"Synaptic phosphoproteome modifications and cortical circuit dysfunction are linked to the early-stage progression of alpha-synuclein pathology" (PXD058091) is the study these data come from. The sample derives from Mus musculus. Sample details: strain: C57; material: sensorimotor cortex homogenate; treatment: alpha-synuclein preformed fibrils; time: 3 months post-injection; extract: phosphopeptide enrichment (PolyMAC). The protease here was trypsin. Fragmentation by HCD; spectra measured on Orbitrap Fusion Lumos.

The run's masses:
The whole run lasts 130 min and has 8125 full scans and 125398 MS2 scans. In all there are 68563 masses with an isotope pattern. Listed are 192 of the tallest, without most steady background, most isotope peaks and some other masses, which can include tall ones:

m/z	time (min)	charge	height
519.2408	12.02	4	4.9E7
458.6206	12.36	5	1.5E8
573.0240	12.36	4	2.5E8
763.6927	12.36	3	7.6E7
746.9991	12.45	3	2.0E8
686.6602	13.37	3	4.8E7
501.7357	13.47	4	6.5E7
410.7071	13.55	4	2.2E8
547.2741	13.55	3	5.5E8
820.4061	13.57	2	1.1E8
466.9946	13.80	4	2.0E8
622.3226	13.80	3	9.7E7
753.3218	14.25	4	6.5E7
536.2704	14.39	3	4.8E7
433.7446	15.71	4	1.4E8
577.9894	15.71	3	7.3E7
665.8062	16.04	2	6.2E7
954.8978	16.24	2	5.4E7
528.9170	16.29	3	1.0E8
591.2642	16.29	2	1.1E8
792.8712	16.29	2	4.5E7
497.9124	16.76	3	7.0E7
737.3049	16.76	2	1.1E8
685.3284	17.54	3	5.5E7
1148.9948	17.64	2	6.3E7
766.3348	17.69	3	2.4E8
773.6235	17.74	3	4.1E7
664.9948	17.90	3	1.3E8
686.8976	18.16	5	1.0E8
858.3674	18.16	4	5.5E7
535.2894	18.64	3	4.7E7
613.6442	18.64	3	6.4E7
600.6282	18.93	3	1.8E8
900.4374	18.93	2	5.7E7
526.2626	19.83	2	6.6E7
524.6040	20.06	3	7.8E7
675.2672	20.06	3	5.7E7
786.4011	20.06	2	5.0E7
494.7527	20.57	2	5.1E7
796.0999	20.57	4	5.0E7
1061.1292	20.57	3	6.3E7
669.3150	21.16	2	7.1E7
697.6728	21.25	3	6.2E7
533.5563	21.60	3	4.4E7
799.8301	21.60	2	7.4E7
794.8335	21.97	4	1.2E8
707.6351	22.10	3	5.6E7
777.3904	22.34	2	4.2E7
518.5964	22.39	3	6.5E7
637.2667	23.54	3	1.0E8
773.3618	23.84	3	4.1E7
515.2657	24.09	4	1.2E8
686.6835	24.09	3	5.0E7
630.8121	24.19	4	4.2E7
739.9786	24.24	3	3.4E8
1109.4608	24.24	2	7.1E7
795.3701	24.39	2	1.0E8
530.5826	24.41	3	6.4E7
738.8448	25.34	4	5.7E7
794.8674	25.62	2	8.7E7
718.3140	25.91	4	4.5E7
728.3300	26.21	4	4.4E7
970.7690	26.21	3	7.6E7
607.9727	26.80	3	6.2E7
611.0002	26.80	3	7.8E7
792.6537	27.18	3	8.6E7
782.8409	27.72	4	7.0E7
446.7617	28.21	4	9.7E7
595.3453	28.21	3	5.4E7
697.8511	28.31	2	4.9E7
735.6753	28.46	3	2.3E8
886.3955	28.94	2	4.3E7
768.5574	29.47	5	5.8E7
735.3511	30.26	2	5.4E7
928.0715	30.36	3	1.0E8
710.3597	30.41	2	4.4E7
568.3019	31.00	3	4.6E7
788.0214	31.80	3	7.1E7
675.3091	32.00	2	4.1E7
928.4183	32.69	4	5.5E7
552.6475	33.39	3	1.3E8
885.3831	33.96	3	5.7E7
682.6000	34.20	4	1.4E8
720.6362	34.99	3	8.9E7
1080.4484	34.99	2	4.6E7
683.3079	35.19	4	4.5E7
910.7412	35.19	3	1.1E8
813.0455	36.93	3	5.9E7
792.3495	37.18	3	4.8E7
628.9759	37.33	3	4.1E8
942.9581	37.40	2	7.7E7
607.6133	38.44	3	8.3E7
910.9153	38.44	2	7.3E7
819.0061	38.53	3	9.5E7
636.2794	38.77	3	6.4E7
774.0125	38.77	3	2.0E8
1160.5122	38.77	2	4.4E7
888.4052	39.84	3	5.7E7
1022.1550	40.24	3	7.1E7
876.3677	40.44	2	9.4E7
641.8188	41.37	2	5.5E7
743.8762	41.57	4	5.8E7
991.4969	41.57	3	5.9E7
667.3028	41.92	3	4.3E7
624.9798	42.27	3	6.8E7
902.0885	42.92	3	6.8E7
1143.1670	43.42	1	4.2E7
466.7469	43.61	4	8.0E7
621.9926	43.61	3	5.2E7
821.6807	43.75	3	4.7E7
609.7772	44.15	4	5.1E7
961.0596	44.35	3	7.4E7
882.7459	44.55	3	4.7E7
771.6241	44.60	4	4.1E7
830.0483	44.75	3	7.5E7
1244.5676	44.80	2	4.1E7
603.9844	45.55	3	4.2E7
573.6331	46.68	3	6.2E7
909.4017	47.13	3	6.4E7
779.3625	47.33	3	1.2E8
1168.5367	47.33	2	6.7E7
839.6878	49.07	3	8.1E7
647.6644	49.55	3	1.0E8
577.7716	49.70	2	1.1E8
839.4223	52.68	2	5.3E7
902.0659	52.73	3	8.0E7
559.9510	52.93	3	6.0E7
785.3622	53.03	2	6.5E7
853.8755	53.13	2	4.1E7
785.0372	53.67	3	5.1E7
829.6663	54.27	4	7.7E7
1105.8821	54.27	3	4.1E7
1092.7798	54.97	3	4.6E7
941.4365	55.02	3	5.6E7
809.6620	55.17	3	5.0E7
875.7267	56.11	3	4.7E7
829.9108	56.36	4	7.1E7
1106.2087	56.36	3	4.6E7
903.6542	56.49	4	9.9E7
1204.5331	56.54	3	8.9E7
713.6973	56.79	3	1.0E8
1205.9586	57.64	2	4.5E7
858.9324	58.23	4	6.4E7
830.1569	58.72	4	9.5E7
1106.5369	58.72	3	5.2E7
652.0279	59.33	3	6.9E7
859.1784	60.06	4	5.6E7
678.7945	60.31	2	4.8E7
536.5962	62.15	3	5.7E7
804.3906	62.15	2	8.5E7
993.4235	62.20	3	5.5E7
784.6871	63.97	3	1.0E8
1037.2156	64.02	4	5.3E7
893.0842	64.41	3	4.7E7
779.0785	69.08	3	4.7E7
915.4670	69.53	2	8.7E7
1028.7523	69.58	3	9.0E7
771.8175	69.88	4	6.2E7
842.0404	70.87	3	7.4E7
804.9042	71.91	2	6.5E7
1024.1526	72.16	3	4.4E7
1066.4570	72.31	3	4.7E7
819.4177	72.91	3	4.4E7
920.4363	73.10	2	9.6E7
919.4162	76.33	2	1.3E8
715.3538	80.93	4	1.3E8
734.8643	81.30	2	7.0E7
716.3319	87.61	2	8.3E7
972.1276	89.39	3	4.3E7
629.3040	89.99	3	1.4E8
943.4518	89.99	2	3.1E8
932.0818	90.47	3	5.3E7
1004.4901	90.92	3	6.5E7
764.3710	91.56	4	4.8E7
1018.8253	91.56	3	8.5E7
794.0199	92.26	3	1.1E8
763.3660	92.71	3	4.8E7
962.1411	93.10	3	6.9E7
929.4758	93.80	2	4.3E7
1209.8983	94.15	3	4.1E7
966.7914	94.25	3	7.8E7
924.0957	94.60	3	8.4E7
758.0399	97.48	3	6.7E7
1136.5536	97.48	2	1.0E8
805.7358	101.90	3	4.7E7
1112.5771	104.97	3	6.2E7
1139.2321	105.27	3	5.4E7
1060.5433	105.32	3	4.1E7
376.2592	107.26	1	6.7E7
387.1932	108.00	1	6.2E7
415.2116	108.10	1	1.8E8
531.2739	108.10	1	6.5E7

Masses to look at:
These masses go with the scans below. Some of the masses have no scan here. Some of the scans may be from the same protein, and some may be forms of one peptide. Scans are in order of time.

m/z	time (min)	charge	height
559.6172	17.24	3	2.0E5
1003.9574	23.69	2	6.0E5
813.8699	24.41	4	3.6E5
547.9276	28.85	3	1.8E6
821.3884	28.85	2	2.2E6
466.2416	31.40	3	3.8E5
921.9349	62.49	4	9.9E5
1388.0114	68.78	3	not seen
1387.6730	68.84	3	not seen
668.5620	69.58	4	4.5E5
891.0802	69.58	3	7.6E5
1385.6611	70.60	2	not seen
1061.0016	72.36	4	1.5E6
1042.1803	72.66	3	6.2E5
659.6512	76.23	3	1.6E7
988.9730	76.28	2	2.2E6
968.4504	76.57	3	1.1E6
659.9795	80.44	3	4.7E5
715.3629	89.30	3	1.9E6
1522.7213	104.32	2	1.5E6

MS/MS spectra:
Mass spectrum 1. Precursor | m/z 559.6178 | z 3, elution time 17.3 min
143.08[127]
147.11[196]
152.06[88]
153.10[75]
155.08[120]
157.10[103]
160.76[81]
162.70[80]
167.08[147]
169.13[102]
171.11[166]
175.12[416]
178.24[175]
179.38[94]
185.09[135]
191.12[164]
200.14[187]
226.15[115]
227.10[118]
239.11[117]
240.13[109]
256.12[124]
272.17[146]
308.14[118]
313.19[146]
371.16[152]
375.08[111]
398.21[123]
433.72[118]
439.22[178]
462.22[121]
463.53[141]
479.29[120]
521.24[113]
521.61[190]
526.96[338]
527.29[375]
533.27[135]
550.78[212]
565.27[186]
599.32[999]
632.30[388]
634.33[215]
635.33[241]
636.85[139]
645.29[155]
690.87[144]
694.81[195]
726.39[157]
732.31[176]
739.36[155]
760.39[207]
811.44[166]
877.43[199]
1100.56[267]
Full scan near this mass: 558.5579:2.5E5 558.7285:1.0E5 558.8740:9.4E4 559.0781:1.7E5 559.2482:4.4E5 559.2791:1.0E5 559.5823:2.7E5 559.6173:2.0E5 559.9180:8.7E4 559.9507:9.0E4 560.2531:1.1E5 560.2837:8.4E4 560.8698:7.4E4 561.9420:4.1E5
Best hit: KAS(ph)LPPGSVKEEQAR - strong
Source protein: Dedicator of cytokinesis protein 3 (Dock3, Q8CIQ7)
Explained peaks:
y(1)	175.12
y(5)	632.30
y(6)	760.39
y(10)	1100.56
y(10) 2+	550.78
y(11) 2+	599.32
y(13) 2+	739.36
b(2)	200.14
y(5)-NH3 2+	308.14
b(5)-H3PO4	479.29
precursor-H3PO4 3+	526.96
precursor-H3PO4 3+ isotope	527.29

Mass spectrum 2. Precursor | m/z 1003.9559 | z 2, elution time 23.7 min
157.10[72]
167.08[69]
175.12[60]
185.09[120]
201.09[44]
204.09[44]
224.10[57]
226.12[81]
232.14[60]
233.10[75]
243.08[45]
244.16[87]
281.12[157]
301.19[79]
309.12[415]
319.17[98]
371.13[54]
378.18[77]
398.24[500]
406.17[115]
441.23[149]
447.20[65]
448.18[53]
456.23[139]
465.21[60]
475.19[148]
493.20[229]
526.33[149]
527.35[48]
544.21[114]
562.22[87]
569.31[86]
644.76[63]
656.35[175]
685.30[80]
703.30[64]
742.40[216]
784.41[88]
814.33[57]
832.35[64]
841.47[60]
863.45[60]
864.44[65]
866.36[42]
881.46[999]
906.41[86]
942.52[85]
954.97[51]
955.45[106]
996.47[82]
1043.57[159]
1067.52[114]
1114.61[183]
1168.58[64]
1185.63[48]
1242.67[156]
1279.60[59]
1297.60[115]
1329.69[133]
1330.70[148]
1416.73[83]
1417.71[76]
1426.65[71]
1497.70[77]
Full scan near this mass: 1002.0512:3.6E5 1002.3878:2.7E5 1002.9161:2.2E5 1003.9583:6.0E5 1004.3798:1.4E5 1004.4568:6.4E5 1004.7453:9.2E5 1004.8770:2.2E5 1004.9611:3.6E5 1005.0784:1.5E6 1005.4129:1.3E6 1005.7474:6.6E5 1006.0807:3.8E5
Best hit: (pyro)-QAS(ph)GPSSSGAATTVSEKPGPK - moderate; alternatively (pyro)-QASGPS(ph)SSGAATTVSEKPGPK - very weak
Same sequence; the site is what is uncertain.
Source protein: CAP-Gly domain-containing linker protein 2 (Clip2, Q9Z0H8)
Explained peaks, taking the likeliest candidate:
y(2)	244.16
y(3)	301.19
y(4)	398.24
y(5)	526.33
y(7)	742.40
y(8)	841.47
y(9)	942.52
y(10)	1043.57
y(11)	1114.61
y(12)	1185.63
y(13)	1242.67
y(14)	1329.69
y(15)	1416.73
y(14)-H2O 2+	656.35
b(4)-H3PO4	309.12
b(5)-H3PO4	406.17
b(6)-H3PO4	493.20
b(11)-H3PO4	866.36
precursor-H3PO4 2+	954.97
y(14) isotope	1330.70

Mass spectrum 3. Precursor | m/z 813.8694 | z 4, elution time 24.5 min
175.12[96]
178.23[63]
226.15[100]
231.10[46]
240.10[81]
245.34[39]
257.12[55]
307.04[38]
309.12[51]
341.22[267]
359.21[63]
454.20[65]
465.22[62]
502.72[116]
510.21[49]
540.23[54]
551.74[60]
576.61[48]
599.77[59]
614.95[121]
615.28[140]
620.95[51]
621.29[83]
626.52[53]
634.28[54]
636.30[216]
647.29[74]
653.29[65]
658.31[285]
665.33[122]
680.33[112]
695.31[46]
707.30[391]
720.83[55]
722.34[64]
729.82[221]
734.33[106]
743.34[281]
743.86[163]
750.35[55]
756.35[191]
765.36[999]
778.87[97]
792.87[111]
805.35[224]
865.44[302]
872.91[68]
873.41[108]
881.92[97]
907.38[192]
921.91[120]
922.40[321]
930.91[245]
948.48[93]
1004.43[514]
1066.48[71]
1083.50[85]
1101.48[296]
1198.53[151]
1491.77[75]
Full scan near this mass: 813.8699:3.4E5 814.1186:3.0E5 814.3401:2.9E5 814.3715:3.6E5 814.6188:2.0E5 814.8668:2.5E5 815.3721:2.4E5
Best hit: QQSQPTKESS(ph)PPREEAPPPPPPTEDSC(cam)AK - moderate; alternatively QQSQPTKES(ph)SPPREEAPPPPPPTEDSC(cam)AK - very weak
Same sequence; the site is what is uncertain.
Source protein: DNA-binding protein SATB2 (Satb2, Q8VI24)
Explained peaks, taking the likeliest candidate:
y(4)	465.22
y(8)	907.38
y(8) 2+	454.20
y(9)	1004.43
y(9) 2+	502.72
y(10)	1101.48
y(11)	1198.53
y(11) 2+	599.77
b(2)	257.12
b(16) 2+	930.91
b(16) 3+	620.95
b(17) 3+	653.29
b(20) 3+	750.35
b(2)-NH3	240.10
b(10)-H3PO4	1083.50
b(16)-H3PO4 2+	881.92
b(16)-H2O 2+	921.91
b(16)-NH3 2+	922.40
int(PPTED)	540.23
b(16) 3+ isotope	621.29

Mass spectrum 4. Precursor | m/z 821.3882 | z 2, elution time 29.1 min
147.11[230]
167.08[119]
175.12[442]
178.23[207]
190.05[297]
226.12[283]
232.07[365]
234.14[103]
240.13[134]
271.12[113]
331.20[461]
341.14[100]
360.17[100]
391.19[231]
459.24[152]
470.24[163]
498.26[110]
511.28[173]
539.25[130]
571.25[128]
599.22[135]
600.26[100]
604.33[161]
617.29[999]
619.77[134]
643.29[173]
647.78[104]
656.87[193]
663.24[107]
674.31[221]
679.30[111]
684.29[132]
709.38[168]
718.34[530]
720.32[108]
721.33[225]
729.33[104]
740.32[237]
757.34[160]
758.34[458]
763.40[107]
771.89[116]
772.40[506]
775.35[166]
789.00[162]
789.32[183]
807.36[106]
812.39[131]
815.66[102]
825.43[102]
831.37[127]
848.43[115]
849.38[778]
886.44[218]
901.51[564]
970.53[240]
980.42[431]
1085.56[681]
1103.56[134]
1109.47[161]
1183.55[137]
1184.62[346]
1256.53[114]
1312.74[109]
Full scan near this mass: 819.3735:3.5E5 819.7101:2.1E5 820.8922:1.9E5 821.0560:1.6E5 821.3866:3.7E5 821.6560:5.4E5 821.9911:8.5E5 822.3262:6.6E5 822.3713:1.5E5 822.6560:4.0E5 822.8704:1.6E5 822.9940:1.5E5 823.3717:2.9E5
Best hit: AC(cam)KVDS(ph)PTVNTTLR - very strong
Source protein: Kinesin light chain (Klc2, Q91YS4)
Explained peaks:
y(1)	175.12
y(8)	901.51
y(10)	1183.55
b(2)	232.07
b(3)	360.17
b(4)	459.24
y(9)-H3PO4	970.53
y(10)-H3PO4	1085.56
y(11)-H3PO4	1184.62
y(12)-H3PO4	1312.74
y(12)-H3PO4 2+	656.87
b(6)-H3PO4	643.29
b(7)-H3PO4	740.32
precursor-H3PO4 2+	772.40
precursor-H2O 2+	812.39

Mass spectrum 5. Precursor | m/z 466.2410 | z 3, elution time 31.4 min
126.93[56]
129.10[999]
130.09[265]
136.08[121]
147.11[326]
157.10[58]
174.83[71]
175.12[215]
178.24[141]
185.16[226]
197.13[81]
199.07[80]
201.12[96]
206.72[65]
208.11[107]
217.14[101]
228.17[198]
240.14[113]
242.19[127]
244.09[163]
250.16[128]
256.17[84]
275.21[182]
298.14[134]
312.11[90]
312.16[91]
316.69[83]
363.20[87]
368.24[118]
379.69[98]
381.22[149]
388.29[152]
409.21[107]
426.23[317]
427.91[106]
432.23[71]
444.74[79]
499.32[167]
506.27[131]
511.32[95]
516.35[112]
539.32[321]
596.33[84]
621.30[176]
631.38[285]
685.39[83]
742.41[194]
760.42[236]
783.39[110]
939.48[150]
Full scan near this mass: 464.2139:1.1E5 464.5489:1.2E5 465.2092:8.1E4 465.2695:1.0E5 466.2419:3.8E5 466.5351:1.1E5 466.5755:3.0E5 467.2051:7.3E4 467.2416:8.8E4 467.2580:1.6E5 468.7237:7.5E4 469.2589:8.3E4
Best hit: KVS(ph)EIEDQLKK - very strong
Source protein: Golgb1 protein (Golgb1, B2RWW2)
Explained peaks:
y(1)	147.11
y(2)	275.21
y(3)	388.29
y(4)	516.35
y(5)	631.38
y(6)	760.42
b(2)	228.17
y(1)-H2O	129.10
y(1)-NH3	130.09
y(4)-NH3	499.32
y(4)-NH3 2+	250.16
y(6)-H2O	742.41
b(4)-H3PO4	426.23
b(5)-H3PO4	539.32
b(7)-H3PO4	783.39

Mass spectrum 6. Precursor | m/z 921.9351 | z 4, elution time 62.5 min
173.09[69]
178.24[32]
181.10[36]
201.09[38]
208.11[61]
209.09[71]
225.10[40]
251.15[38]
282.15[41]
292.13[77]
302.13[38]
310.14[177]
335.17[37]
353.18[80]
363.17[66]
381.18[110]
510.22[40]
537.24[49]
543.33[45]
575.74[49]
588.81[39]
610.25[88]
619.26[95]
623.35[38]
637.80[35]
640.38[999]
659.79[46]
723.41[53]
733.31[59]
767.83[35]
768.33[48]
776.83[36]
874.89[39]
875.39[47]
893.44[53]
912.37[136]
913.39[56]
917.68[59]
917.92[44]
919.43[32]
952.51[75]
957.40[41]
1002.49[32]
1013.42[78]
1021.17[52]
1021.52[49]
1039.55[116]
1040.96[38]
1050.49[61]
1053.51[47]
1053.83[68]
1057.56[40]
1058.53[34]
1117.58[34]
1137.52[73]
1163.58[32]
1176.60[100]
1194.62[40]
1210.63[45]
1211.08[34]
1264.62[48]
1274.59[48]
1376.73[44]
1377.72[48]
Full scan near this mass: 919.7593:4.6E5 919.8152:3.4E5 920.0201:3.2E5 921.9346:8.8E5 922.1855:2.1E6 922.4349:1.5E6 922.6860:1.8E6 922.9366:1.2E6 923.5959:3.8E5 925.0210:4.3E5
Best hit: QPTAEGSGSDTHSVESLTAQNLSLHSGTAT(ph)PPLTGR - weak; alternatively QPTAEGSGSDTHSVESLTAQNLSLHSGT(ph)ATPPLTGR - very weak
Same sequence; the site is what is uncertain.
Source protein: CAP-Gly domain-containing linker protein 2 (Clip2, Q9Z0H8), if the peptide is right
Explained peaks, taking the likeliest candidate:
y(5)	543.33
y(6)	640.38
y(10)	1050.49
y(11)	1137.52
y(12)	1274.59
y(12) 2+	637.80
y(31) 3+	1053.51
y(6)-NH3	623.35
y(7)-H3PO4	723.41
y(8)-NH3	875.39
y(10)-H3PO4	952.51
y(11)-H3PO4	1039.55
y(12)-H3PO4	1176.60
y(12)-H3PO4 2+	588.81
y(14)-H3PO4	1376.73
b(2)-H2O	208.11
b(2)-NH3	209.09
b(3)-NH3	310.14
b(4)-NH3	381.18
b(5)-NH3	510.22
b(10)-H2O	912.37
b(11)-H2O	1013.42
b(12)-H2O 2+	575.74
b(13)-H2O 2+	619.26
b(15)-H2O 2+	733.31
b(16)-H2O 2+	776.83
b(19)-H2O 2+	919.43
b(21)-NH3 2+	1040.96
precursor-NH3 4+	917.68
int(TA)	173.09
int(AE)	201.09
int(HS)	225.10
int(LH)	251.15
int(TAE)	302.13
precursor-NH3 4+ isotope	917.92

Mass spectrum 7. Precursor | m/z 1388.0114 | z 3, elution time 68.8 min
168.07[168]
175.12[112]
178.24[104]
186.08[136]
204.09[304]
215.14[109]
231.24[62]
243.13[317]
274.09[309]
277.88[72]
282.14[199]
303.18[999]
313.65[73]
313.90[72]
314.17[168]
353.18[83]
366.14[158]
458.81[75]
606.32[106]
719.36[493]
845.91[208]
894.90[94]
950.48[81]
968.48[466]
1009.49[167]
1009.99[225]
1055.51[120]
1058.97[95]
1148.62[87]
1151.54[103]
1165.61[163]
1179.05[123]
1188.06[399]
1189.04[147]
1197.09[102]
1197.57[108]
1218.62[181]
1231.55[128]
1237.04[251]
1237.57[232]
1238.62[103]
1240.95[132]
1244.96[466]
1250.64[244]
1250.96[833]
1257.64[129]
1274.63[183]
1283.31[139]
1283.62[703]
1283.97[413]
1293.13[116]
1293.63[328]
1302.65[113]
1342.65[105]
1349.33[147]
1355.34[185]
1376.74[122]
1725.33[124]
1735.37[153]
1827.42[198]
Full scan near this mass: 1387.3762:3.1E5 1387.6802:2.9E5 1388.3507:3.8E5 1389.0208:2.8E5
Best hit: LEAPPSPSLGSGLGSKPLPPYPTEPSS(ph)PERSPPSPATDQR at M+1 - moderate; alternatively LEAPPSPSLGSGLGSKPLPPYPTEPS(ph)SPERSPPSPATDQR at M+1 - very weak
Same sequence; the site is what is uncertain.
Source protein: Capping protein, Arp2/3 and myosin-I linker protein 2 (Carmil2, Q3V3V9)
Explained peaks, taking the likeliest candidate:
y(1)	175.12
y(2)	303.18
y(9)	968.48
y(10)	1055.51
y(11) 2+	606.32
y(13) 2+	719.36
y(16) 2+	894.90
y(22) 2+	1237.04
b(2)	243.13
b(3)	314.17
y(16)-H3PO4 2+	845.91
y(19)-H3PO4 2+	1009.49
y(22)-H3PO4 2+	1188.06
y(24)-H3PO4 2+	1293.13
a(2)	215.14
int(PPS)	282.14
int(APPS)	353.18
y(19)-H3PO4 2+ isotope	1009.99
y(24)-H3PO4 2+ isotope	1293.63

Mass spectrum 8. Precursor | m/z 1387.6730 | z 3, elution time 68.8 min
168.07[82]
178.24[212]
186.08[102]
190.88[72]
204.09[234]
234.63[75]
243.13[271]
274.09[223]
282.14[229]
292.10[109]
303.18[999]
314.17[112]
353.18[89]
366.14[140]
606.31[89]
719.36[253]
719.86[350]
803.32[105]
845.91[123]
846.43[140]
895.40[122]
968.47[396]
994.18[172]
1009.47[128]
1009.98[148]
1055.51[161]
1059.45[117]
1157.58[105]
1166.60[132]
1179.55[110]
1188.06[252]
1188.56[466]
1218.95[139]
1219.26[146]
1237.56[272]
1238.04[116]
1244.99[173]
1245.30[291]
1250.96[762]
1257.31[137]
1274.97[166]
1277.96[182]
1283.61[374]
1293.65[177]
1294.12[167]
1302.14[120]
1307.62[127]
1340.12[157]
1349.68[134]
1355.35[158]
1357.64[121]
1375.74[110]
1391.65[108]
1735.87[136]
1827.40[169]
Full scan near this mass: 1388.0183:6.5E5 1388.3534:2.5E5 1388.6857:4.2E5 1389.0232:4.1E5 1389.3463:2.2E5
Best hit: LEAPPSPSLGSGLGSKPLPPYPTEPSS(ph)PERSPPSPATDQR - moderate; alternatively LEAPPSPSLGSGLGSKPLPPYPTEPS(ph)SPERSPPSPATDQR - very weak
Same sequence; the site is what is uncertain.
Source protein: Capping protein, Arp2/3 and myosin-I linker protein 2 (Carmil2, Q3V3V9), if the peptide is right
Explained peaks, taking the likeliest candidate:
y(2)	303.18
y(9)	968.47
y(10)	1055.51
y(11) 2+	606.31
y(13) 2+	719.36
y(35) 2+	1827.40
b(2)	243.13
b(3)	314.17
y(16)-H3PO4 2+	845.91
y(19)-H3PO4 2+	1009.47
y(21)-H2O 2+	1179.55
y(22)-H3PO4 2+	1188.06
int(PPS)	282.14
int(APPS)	353.18
y(13) 2+ isotope	719.86
y(22)-H3PO4 2+ isotope	1188.56

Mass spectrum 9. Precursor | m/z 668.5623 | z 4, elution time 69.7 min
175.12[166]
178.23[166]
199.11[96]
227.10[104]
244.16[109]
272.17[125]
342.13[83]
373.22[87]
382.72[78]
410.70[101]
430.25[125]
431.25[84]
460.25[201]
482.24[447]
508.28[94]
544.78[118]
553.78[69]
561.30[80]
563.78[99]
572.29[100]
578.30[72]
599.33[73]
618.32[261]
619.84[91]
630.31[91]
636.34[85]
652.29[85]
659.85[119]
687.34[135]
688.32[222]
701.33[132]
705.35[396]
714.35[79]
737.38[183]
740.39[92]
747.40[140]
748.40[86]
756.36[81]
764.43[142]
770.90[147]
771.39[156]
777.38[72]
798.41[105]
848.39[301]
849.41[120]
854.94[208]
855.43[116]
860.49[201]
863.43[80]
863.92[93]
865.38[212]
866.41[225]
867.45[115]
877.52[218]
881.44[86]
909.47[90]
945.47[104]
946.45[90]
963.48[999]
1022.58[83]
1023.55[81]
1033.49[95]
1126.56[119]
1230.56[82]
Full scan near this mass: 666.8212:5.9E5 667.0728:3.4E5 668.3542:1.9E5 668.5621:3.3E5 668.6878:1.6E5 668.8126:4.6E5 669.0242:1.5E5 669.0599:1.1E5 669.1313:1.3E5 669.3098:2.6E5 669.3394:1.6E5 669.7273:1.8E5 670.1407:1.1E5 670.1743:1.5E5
Best hit: ASLYHEFPGLDKLS(ph)PAC(cam)SGTSTPR - very strong
Source protein: Dedicator of cytokinesis protein 3 (Dock3, Q8CIQ7)
Explained peaks:
y(1)	175.12
y(2)	272.17
y(3)	373.22
y(4)	460.25
y(5)	561.30
y(6)	618.32
y(7)	705.35
y(8)	865.38
b(5)	572.29
b(6)	701.33
b(7)	848.39
b(11)	1230.56
y(7)-H2O	687.34
y(7)-NH3	688.32
y(17)-H3PO4 2+	863.43
b(14)-H3PO4 2+	770.90
b(16)-H3PO4 2+	854.94
a(3)	244.16

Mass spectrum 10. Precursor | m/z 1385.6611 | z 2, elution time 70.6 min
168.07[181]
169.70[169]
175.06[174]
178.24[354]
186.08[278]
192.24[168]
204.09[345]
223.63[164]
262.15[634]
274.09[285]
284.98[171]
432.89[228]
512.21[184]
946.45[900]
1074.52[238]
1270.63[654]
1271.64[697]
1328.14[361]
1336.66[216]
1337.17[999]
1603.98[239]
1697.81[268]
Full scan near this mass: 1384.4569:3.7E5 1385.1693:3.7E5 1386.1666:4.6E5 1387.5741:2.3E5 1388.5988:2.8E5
Best hit: ASSLNFLNKS(ph)VEEPVQPGGTGLSDSR at M+1 - very weak; alternatively AS(ph)SLNFLNKSVEEPVQPGGTGLSDSR at M+1 - very weak; alternatively ASS(ph)LNFLNKSVEEPVQPGGTGLSDSR at M+1 - very weak
Same sequence; the site is what is uncertain.
Source protein: Kinesin light chain (Klc2, Q91YS4), if the peptide is right
Explained peaks, taking the likeliest candidate:
y(2)	262.15
y(10)	946.45
y(11)	1074.52
y(13)	1270.63
y(13) isotope	1271.64

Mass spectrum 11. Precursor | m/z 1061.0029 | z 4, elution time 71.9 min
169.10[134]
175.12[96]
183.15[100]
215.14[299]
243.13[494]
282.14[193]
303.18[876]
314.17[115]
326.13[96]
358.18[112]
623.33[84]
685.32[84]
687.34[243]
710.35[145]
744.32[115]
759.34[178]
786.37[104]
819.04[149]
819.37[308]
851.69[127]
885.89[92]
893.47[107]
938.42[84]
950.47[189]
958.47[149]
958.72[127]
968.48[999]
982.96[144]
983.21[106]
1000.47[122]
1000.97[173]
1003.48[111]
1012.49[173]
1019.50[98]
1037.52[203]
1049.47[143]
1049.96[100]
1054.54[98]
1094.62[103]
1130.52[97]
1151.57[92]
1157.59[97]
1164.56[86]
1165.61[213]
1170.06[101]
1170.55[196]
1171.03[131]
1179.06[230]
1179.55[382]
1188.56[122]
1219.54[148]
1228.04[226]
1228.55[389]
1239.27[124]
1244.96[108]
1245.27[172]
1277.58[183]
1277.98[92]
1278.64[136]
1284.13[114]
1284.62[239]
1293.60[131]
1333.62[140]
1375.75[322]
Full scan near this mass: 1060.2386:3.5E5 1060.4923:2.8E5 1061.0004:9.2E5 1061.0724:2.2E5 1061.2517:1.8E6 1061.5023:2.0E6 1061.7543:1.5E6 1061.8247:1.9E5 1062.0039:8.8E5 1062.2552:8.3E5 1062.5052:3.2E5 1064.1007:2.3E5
Best hit: LEAPPSPSLGSGLGSKPLPPYPTEPSS(ph)PERS(ph)PPSPATDQR - weak; alternatively LEAPPSPSLGSGLGSKPLPPYPTEPS(ph)SPERS(ph)PPSPATDQR - very weak; alternatively LEAPPSPSLGSGLGSKPLPPYPTEPSS(ph)PERSPPS(ph)PATDQR - very weak
Same sequence; the site is what is uncertain.
Source protein: Capping protein, Arp2/3 and myosin-I linker protein 2 (Carmil2, Q3V3V9)
Explained peaks, taking the likeliest candidate:
y(1)	175.12
y(2)	303.18
y(6)	687.34
y(9)	968.48
y(13) 2+	759.34
y(22) 3+	851.69
y(38) 3+	1333.62
y(38) 4+	1000.47
b(2)	243.13
b(3)	314.17
y(9)-H2O	950.47
y(13)-H3PO4 2+	710.35
y(16)-H3PO4 2+	885.89
y(22)-H3PO4 2+	1228.04
a(2)	215.14
int(AP)	169.10
int(PPS)	282.14
int(PPY)	358.18
y(22)-H3PO4 2+ isotope	1228.55

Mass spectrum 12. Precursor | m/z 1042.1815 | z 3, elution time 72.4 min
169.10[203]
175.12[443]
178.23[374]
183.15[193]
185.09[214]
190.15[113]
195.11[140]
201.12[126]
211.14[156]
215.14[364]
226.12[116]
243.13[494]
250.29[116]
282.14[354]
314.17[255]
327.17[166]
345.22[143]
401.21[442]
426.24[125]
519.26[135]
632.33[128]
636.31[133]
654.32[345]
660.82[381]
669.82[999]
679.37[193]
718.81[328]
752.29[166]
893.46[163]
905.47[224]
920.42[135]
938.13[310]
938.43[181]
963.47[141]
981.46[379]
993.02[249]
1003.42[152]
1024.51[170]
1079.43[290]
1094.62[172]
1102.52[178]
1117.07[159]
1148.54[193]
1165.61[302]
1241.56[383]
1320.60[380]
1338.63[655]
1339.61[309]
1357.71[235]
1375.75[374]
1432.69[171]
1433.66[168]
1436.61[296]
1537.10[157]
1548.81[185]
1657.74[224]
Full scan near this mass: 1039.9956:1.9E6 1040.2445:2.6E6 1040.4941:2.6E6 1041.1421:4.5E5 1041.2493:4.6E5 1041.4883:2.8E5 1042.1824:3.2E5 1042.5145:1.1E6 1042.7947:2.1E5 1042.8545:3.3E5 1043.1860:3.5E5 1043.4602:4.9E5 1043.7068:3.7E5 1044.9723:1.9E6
Best hit: LEAPPSPSLGSGLGSKPLPPYPTEPSS(ph)PER - moderate; alternatively LEAPPSPSLGSGLGSKPLPPYPTEPS(ph)SPER - very weak
Same sequence; the site is what is uncertain.
Source protein: Capping protein, Arp2/3 and myosin-I linker protein 2 (Carmil2, Q3V3V9)
Explained peaks, taking the likeliest candidate:
y(1)	175.12
y(3)	401.21
y(6)	752.29
y(9)	1079.43
y(12)	1436.61
y(12) 2+	718.81
b(2)	243.13
b(3)	314.17
y(6)-H3PO4	654.32
y(9)-H3PO4	981.46
y(11)-H3PO4	1241.56
y(12)-H3PO4	1338.63
y(12)-H3PO4 2+	669.82
y(28)-H2O 2+	1432.69
a(2)	215.14
int(AP)	169.10
int(PL-CO)	183.15
int(PS)	185.09
int(PP)	195.11
int(SL)	201.12
int(PL)	211.14
int(PPS)	282.14

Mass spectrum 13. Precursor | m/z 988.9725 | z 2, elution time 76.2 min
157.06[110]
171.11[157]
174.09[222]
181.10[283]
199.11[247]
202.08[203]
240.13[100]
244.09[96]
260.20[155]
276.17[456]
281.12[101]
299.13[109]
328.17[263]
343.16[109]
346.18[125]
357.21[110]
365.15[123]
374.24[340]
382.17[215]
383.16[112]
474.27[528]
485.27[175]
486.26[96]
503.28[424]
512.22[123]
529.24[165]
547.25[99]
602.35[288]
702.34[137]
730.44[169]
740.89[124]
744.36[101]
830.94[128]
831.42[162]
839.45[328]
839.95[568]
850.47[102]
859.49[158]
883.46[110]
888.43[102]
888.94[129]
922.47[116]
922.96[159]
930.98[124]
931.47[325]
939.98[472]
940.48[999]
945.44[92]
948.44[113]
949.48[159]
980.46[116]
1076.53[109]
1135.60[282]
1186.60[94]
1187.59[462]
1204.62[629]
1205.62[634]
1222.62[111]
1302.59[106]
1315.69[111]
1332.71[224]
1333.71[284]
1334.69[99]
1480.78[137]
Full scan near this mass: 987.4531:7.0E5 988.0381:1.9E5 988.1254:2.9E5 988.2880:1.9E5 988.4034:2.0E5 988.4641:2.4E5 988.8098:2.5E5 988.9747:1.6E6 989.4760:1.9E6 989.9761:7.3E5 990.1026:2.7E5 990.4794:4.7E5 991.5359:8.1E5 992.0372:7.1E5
Best hit: NSPTFKS(ph)FEEKVENLK - very strong
Source protein: Isoform 3 of Tumor protein D52 (Tpd52, Q62393-3) (or a close relative)
Explained peaks:
y(2)	260.20
y(3)	374.24
y(4)	503.28
y(5)	602.35
y(6)	730.44
y(7)	859.49
y(9)	1135.60
y(10)	1302.59
y(14) 2+	888.43
b(2)	202.08
b(3)	299.13
b(5)	547.25
y(3)-NH3	357.21
y(4)-H2O	485.27
y(10)-H3PO4	1204.62
y(11)-H3PO4	1332.71
y(14)-H3PO4 2+	839.45
b(3)-H2O	281.12
b(4)-H2O	382.17
b(4)-NH3	383.16
b(5)-H2O	529.24
b(7)-H3PO4	744.36
a(2)	174.09
precursor-H3PO4 2+	939.98
precursor-NH3 2+	980.46
int(PTF-H2O)	328.17
int(VEN)	343.16
int(PTF)	346.18
int(PTFK)	474.27
y(14)-H3PO4 2+ isotope	839.95
precursor-H3PO4 2+ isotope	940.48
y(10)-H3PO4 isotope	1205.62
y(11)-H3PO4 isotope	1333.71

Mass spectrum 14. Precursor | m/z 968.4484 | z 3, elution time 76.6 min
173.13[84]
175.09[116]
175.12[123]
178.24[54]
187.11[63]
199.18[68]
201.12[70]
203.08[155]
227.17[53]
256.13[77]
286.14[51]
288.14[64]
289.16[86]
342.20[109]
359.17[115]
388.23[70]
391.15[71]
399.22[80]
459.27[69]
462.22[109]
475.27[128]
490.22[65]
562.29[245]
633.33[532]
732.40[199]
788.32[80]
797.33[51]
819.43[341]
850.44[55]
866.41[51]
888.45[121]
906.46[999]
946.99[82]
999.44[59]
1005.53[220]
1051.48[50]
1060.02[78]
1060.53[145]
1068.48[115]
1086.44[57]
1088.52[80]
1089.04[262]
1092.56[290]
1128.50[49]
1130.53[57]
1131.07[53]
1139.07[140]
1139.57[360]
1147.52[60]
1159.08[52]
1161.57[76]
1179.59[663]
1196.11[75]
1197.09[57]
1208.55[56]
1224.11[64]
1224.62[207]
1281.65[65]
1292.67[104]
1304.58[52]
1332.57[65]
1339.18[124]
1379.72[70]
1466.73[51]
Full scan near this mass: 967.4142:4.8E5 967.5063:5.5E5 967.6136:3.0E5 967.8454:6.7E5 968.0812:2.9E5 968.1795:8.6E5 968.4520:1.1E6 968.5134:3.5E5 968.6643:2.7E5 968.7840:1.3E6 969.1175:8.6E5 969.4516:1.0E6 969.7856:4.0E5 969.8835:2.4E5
Best hit: MAMGVSALTHS(ph)PSSSSISSVSSVASSVGGR - weak; alternatively MAMGVS(ph)ALTHSPSSSSISSVSSVASSVGGR - very weak; alternatively MAMGVSALT(ph)HSPSSSSISSVSSVASSVGGR - very weak; alternatively MAMGVSALTHSPS(ph)SSSISSVSSVASSVGGR - very weak
Same sequence; the site is what is uncertain.
Source protein: CAP-Gly domain-containing linker protein 2 (Clip2, Q9Z0H8)
Explained peaks, taking the likeliest candidate:
y(1)	175.12
y(3)	289.16
y(4)	388.23
y(5)	475.27
y(6)	562.29
y(7)	633.33
y(8)	732.40
y(9)	819.43
y(10)	906.46
y(11)	1005.53
y(12)	1092.56
y(13)	1179.59
y(14)	1292.67
y(15)	1379.72
y(16)	1466.73
b(2)	203.08
b(4)	391.15
b(5)	490.22
b(20) 2+	999.44
y(10)-H2O	888.45
y(13)-H2O	1161.57
b(16)-H2O 2+	797.33
a(2)	175.09
a(5)	462.22
int(SI-CO)	173.13
int(VS)	187.11
int(SI)	201.12
int(MGV)	288.14
int(AMGV)	359.17

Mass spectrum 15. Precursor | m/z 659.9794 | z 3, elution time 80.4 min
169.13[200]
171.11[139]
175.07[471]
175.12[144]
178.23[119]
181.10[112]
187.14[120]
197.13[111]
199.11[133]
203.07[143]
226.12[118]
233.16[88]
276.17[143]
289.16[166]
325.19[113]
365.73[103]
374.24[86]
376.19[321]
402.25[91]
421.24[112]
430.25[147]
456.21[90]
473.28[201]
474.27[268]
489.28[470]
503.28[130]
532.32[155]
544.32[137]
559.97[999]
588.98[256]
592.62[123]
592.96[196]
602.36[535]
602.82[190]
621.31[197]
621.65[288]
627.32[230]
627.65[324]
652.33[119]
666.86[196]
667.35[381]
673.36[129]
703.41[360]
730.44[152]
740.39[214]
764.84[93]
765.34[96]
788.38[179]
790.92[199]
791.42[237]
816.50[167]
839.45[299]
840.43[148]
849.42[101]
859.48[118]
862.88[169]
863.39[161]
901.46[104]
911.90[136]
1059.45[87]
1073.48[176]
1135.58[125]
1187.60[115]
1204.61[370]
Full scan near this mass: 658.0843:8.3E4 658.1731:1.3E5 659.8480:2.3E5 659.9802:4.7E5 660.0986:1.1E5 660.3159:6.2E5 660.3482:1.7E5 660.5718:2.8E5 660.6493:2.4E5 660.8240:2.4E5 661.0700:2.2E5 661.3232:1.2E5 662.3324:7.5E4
Best hit: NSPTFKS(ph)FEEKVENLK at M+1 - very weak
Source protein: Isoform 3 of Tumor protein D52 (Tpd52, Q62393-3) (or a close relative), if the peptide is right
Explained peaks:
y(3)	374.24
y(4)	503.28
y(5)	602.36
y(6)	730.44
y(6) 2+	365.73
y(7)	859.48
y(7) 2+	430.25
y(9)	1135.58
y(14) 3+	592.62
y(7)-H2O 2+	421.24
y(10)-H3PO4	1204.61
y(10)-H3PO4 2+	602.82
y(11)-H3PO4 2+	666.86
y(12)-H3PO4 2+	740.39
y(13)-H3PO4 2+	790.92
y(14)-H3PO4 2+	839.45
y(14) 3+ isotope	592.96
y(13)-H3PO4 2+ isotope	791.42

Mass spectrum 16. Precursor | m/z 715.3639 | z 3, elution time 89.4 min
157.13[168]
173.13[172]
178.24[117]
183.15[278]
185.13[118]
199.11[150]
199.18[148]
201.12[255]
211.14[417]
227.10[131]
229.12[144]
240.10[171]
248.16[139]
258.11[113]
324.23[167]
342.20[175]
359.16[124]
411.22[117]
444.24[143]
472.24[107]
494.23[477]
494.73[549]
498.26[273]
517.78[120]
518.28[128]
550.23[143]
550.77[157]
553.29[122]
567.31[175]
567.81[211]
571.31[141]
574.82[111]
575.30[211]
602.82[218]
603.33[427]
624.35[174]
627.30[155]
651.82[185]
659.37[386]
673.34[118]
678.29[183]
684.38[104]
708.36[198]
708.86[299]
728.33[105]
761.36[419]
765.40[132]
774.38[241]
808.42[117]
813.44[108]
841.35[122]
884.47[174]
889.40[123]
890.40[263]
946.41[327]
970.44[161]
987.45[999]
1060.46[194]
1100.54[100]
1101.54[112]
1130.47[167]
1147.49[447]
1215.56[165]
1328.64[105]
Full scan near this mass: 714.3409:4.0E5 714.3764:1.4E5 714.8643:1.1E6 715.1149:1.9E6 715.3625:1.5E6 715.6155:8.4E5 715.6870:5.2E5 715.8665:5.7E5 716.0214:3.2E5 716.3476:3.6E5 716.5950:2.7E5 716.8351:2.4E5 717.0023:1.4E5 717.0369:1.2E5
Best hit: not identified

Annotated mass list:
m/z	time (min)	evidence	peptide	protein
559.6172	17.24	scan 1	KAS(ph)LPPGSVKEEQAR	Dock3
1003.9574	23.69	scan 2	(pyro)-QAS(ph)GPSSSGAATTVSEKPGPK (site uncertain)	Clip2
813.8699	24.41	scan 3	QQSQPTKESS(ph)PPREEAPPPPPPTEDSC(cam)AK (site uncertain)	Satb2
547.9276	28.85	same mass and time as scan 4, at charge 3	AC(cam)KVDS(ph)PTVNTTLR	Klc2
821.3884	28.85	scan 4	AC(cam)KVDS(ph)PTVNTTLR	Klc2
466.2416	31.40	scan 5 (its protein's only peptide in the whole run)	KVS(ph)EIEDQLKK	Golgb1 (rests on one peptide)
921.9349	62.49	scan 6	QPTAEGSGSDTHSVESLTAQNLSLHSGTAT(ph)PPLTGR (uncertain)	Clip2, if the peptide is right
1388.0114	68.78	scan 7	LEAPPSPSLGSGLGSKPLPPYPTEPSS(ph)PERSPPSPATDQR at M+1 (site uncertain)	Carmil2
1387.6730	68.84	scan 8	LEAPPSPSLGSGLGSKPLPPYPTEPSS(ph)PERSPPSPATDQR (uncertain)	Carmil2, if the peptide is right
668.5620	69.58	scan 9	ASLYHEFPGLDKLS(ph)PAC(cam)SGTSTPR	Dock3
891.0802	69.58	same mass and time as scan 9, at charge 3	ASLYHEFPGLDKLS(ph)PAC(cam)SGTSTPR	Dock3
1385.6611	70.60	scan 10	ASSLNFLNKS(ph)VEEPVQPGGTGLSDSR at M+1 (only a guess)	Klc2, if the peptide is right
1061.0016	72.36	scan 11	LEAPPSPSLGSGLGSKPLPPYPTEPSS(ph)PERS(ph)PPSPATDQR (site uncertain)	Carmil2
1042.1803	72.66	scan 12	LEAPPSPSLGSGLGSKPLPPYPTEPSS(ph)PER (site uncertain)	Carmil2
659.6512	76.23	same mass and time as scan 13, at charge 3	NSPTFKS(ph)FEEKVENLK	Tpd52 (or a close relative)
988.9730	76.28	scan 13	NSPTFKS(ph)FEEKVENLK	Tpd52 (or a close relative)
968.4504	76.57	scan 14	MAMGVSALTHS(ph)PSSSSISSVSSVASSVGGR (site uncertain)	Clip2
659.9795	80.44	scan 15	NSPTFKS(ph)FEEKVENLK at M+1 (only a guess)	Tpd52 (or a close relative), if the peptide is right
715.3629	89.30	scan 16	no label	-
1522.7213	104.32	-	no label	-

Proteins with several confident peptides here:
- Scans 1 and 9: 2 peptides of Dedicator of cytokinesis protein 3 (Dock3, Q8CIQ7). These scans cover residues 1621-1644 and 2003-2017 of its 2027 residues.
- Scans 2 and 14: 2 peptides of CAP-Gly domain-containing linker protein 2 (Clip2, Q9Z0H8). These scans cover residues 48-68 and 305-334 of its 1047 residues. Scan 6 may belong here too.
- Scans 7, 11 and 12: 2 peptides of Capping protein, Arp2/3 and myosin-I linker protein 2 (Carmil2, Q3V3V9). These scans cover residues 1251-1290 of its 1296 residues. Scan 8 may belong here too.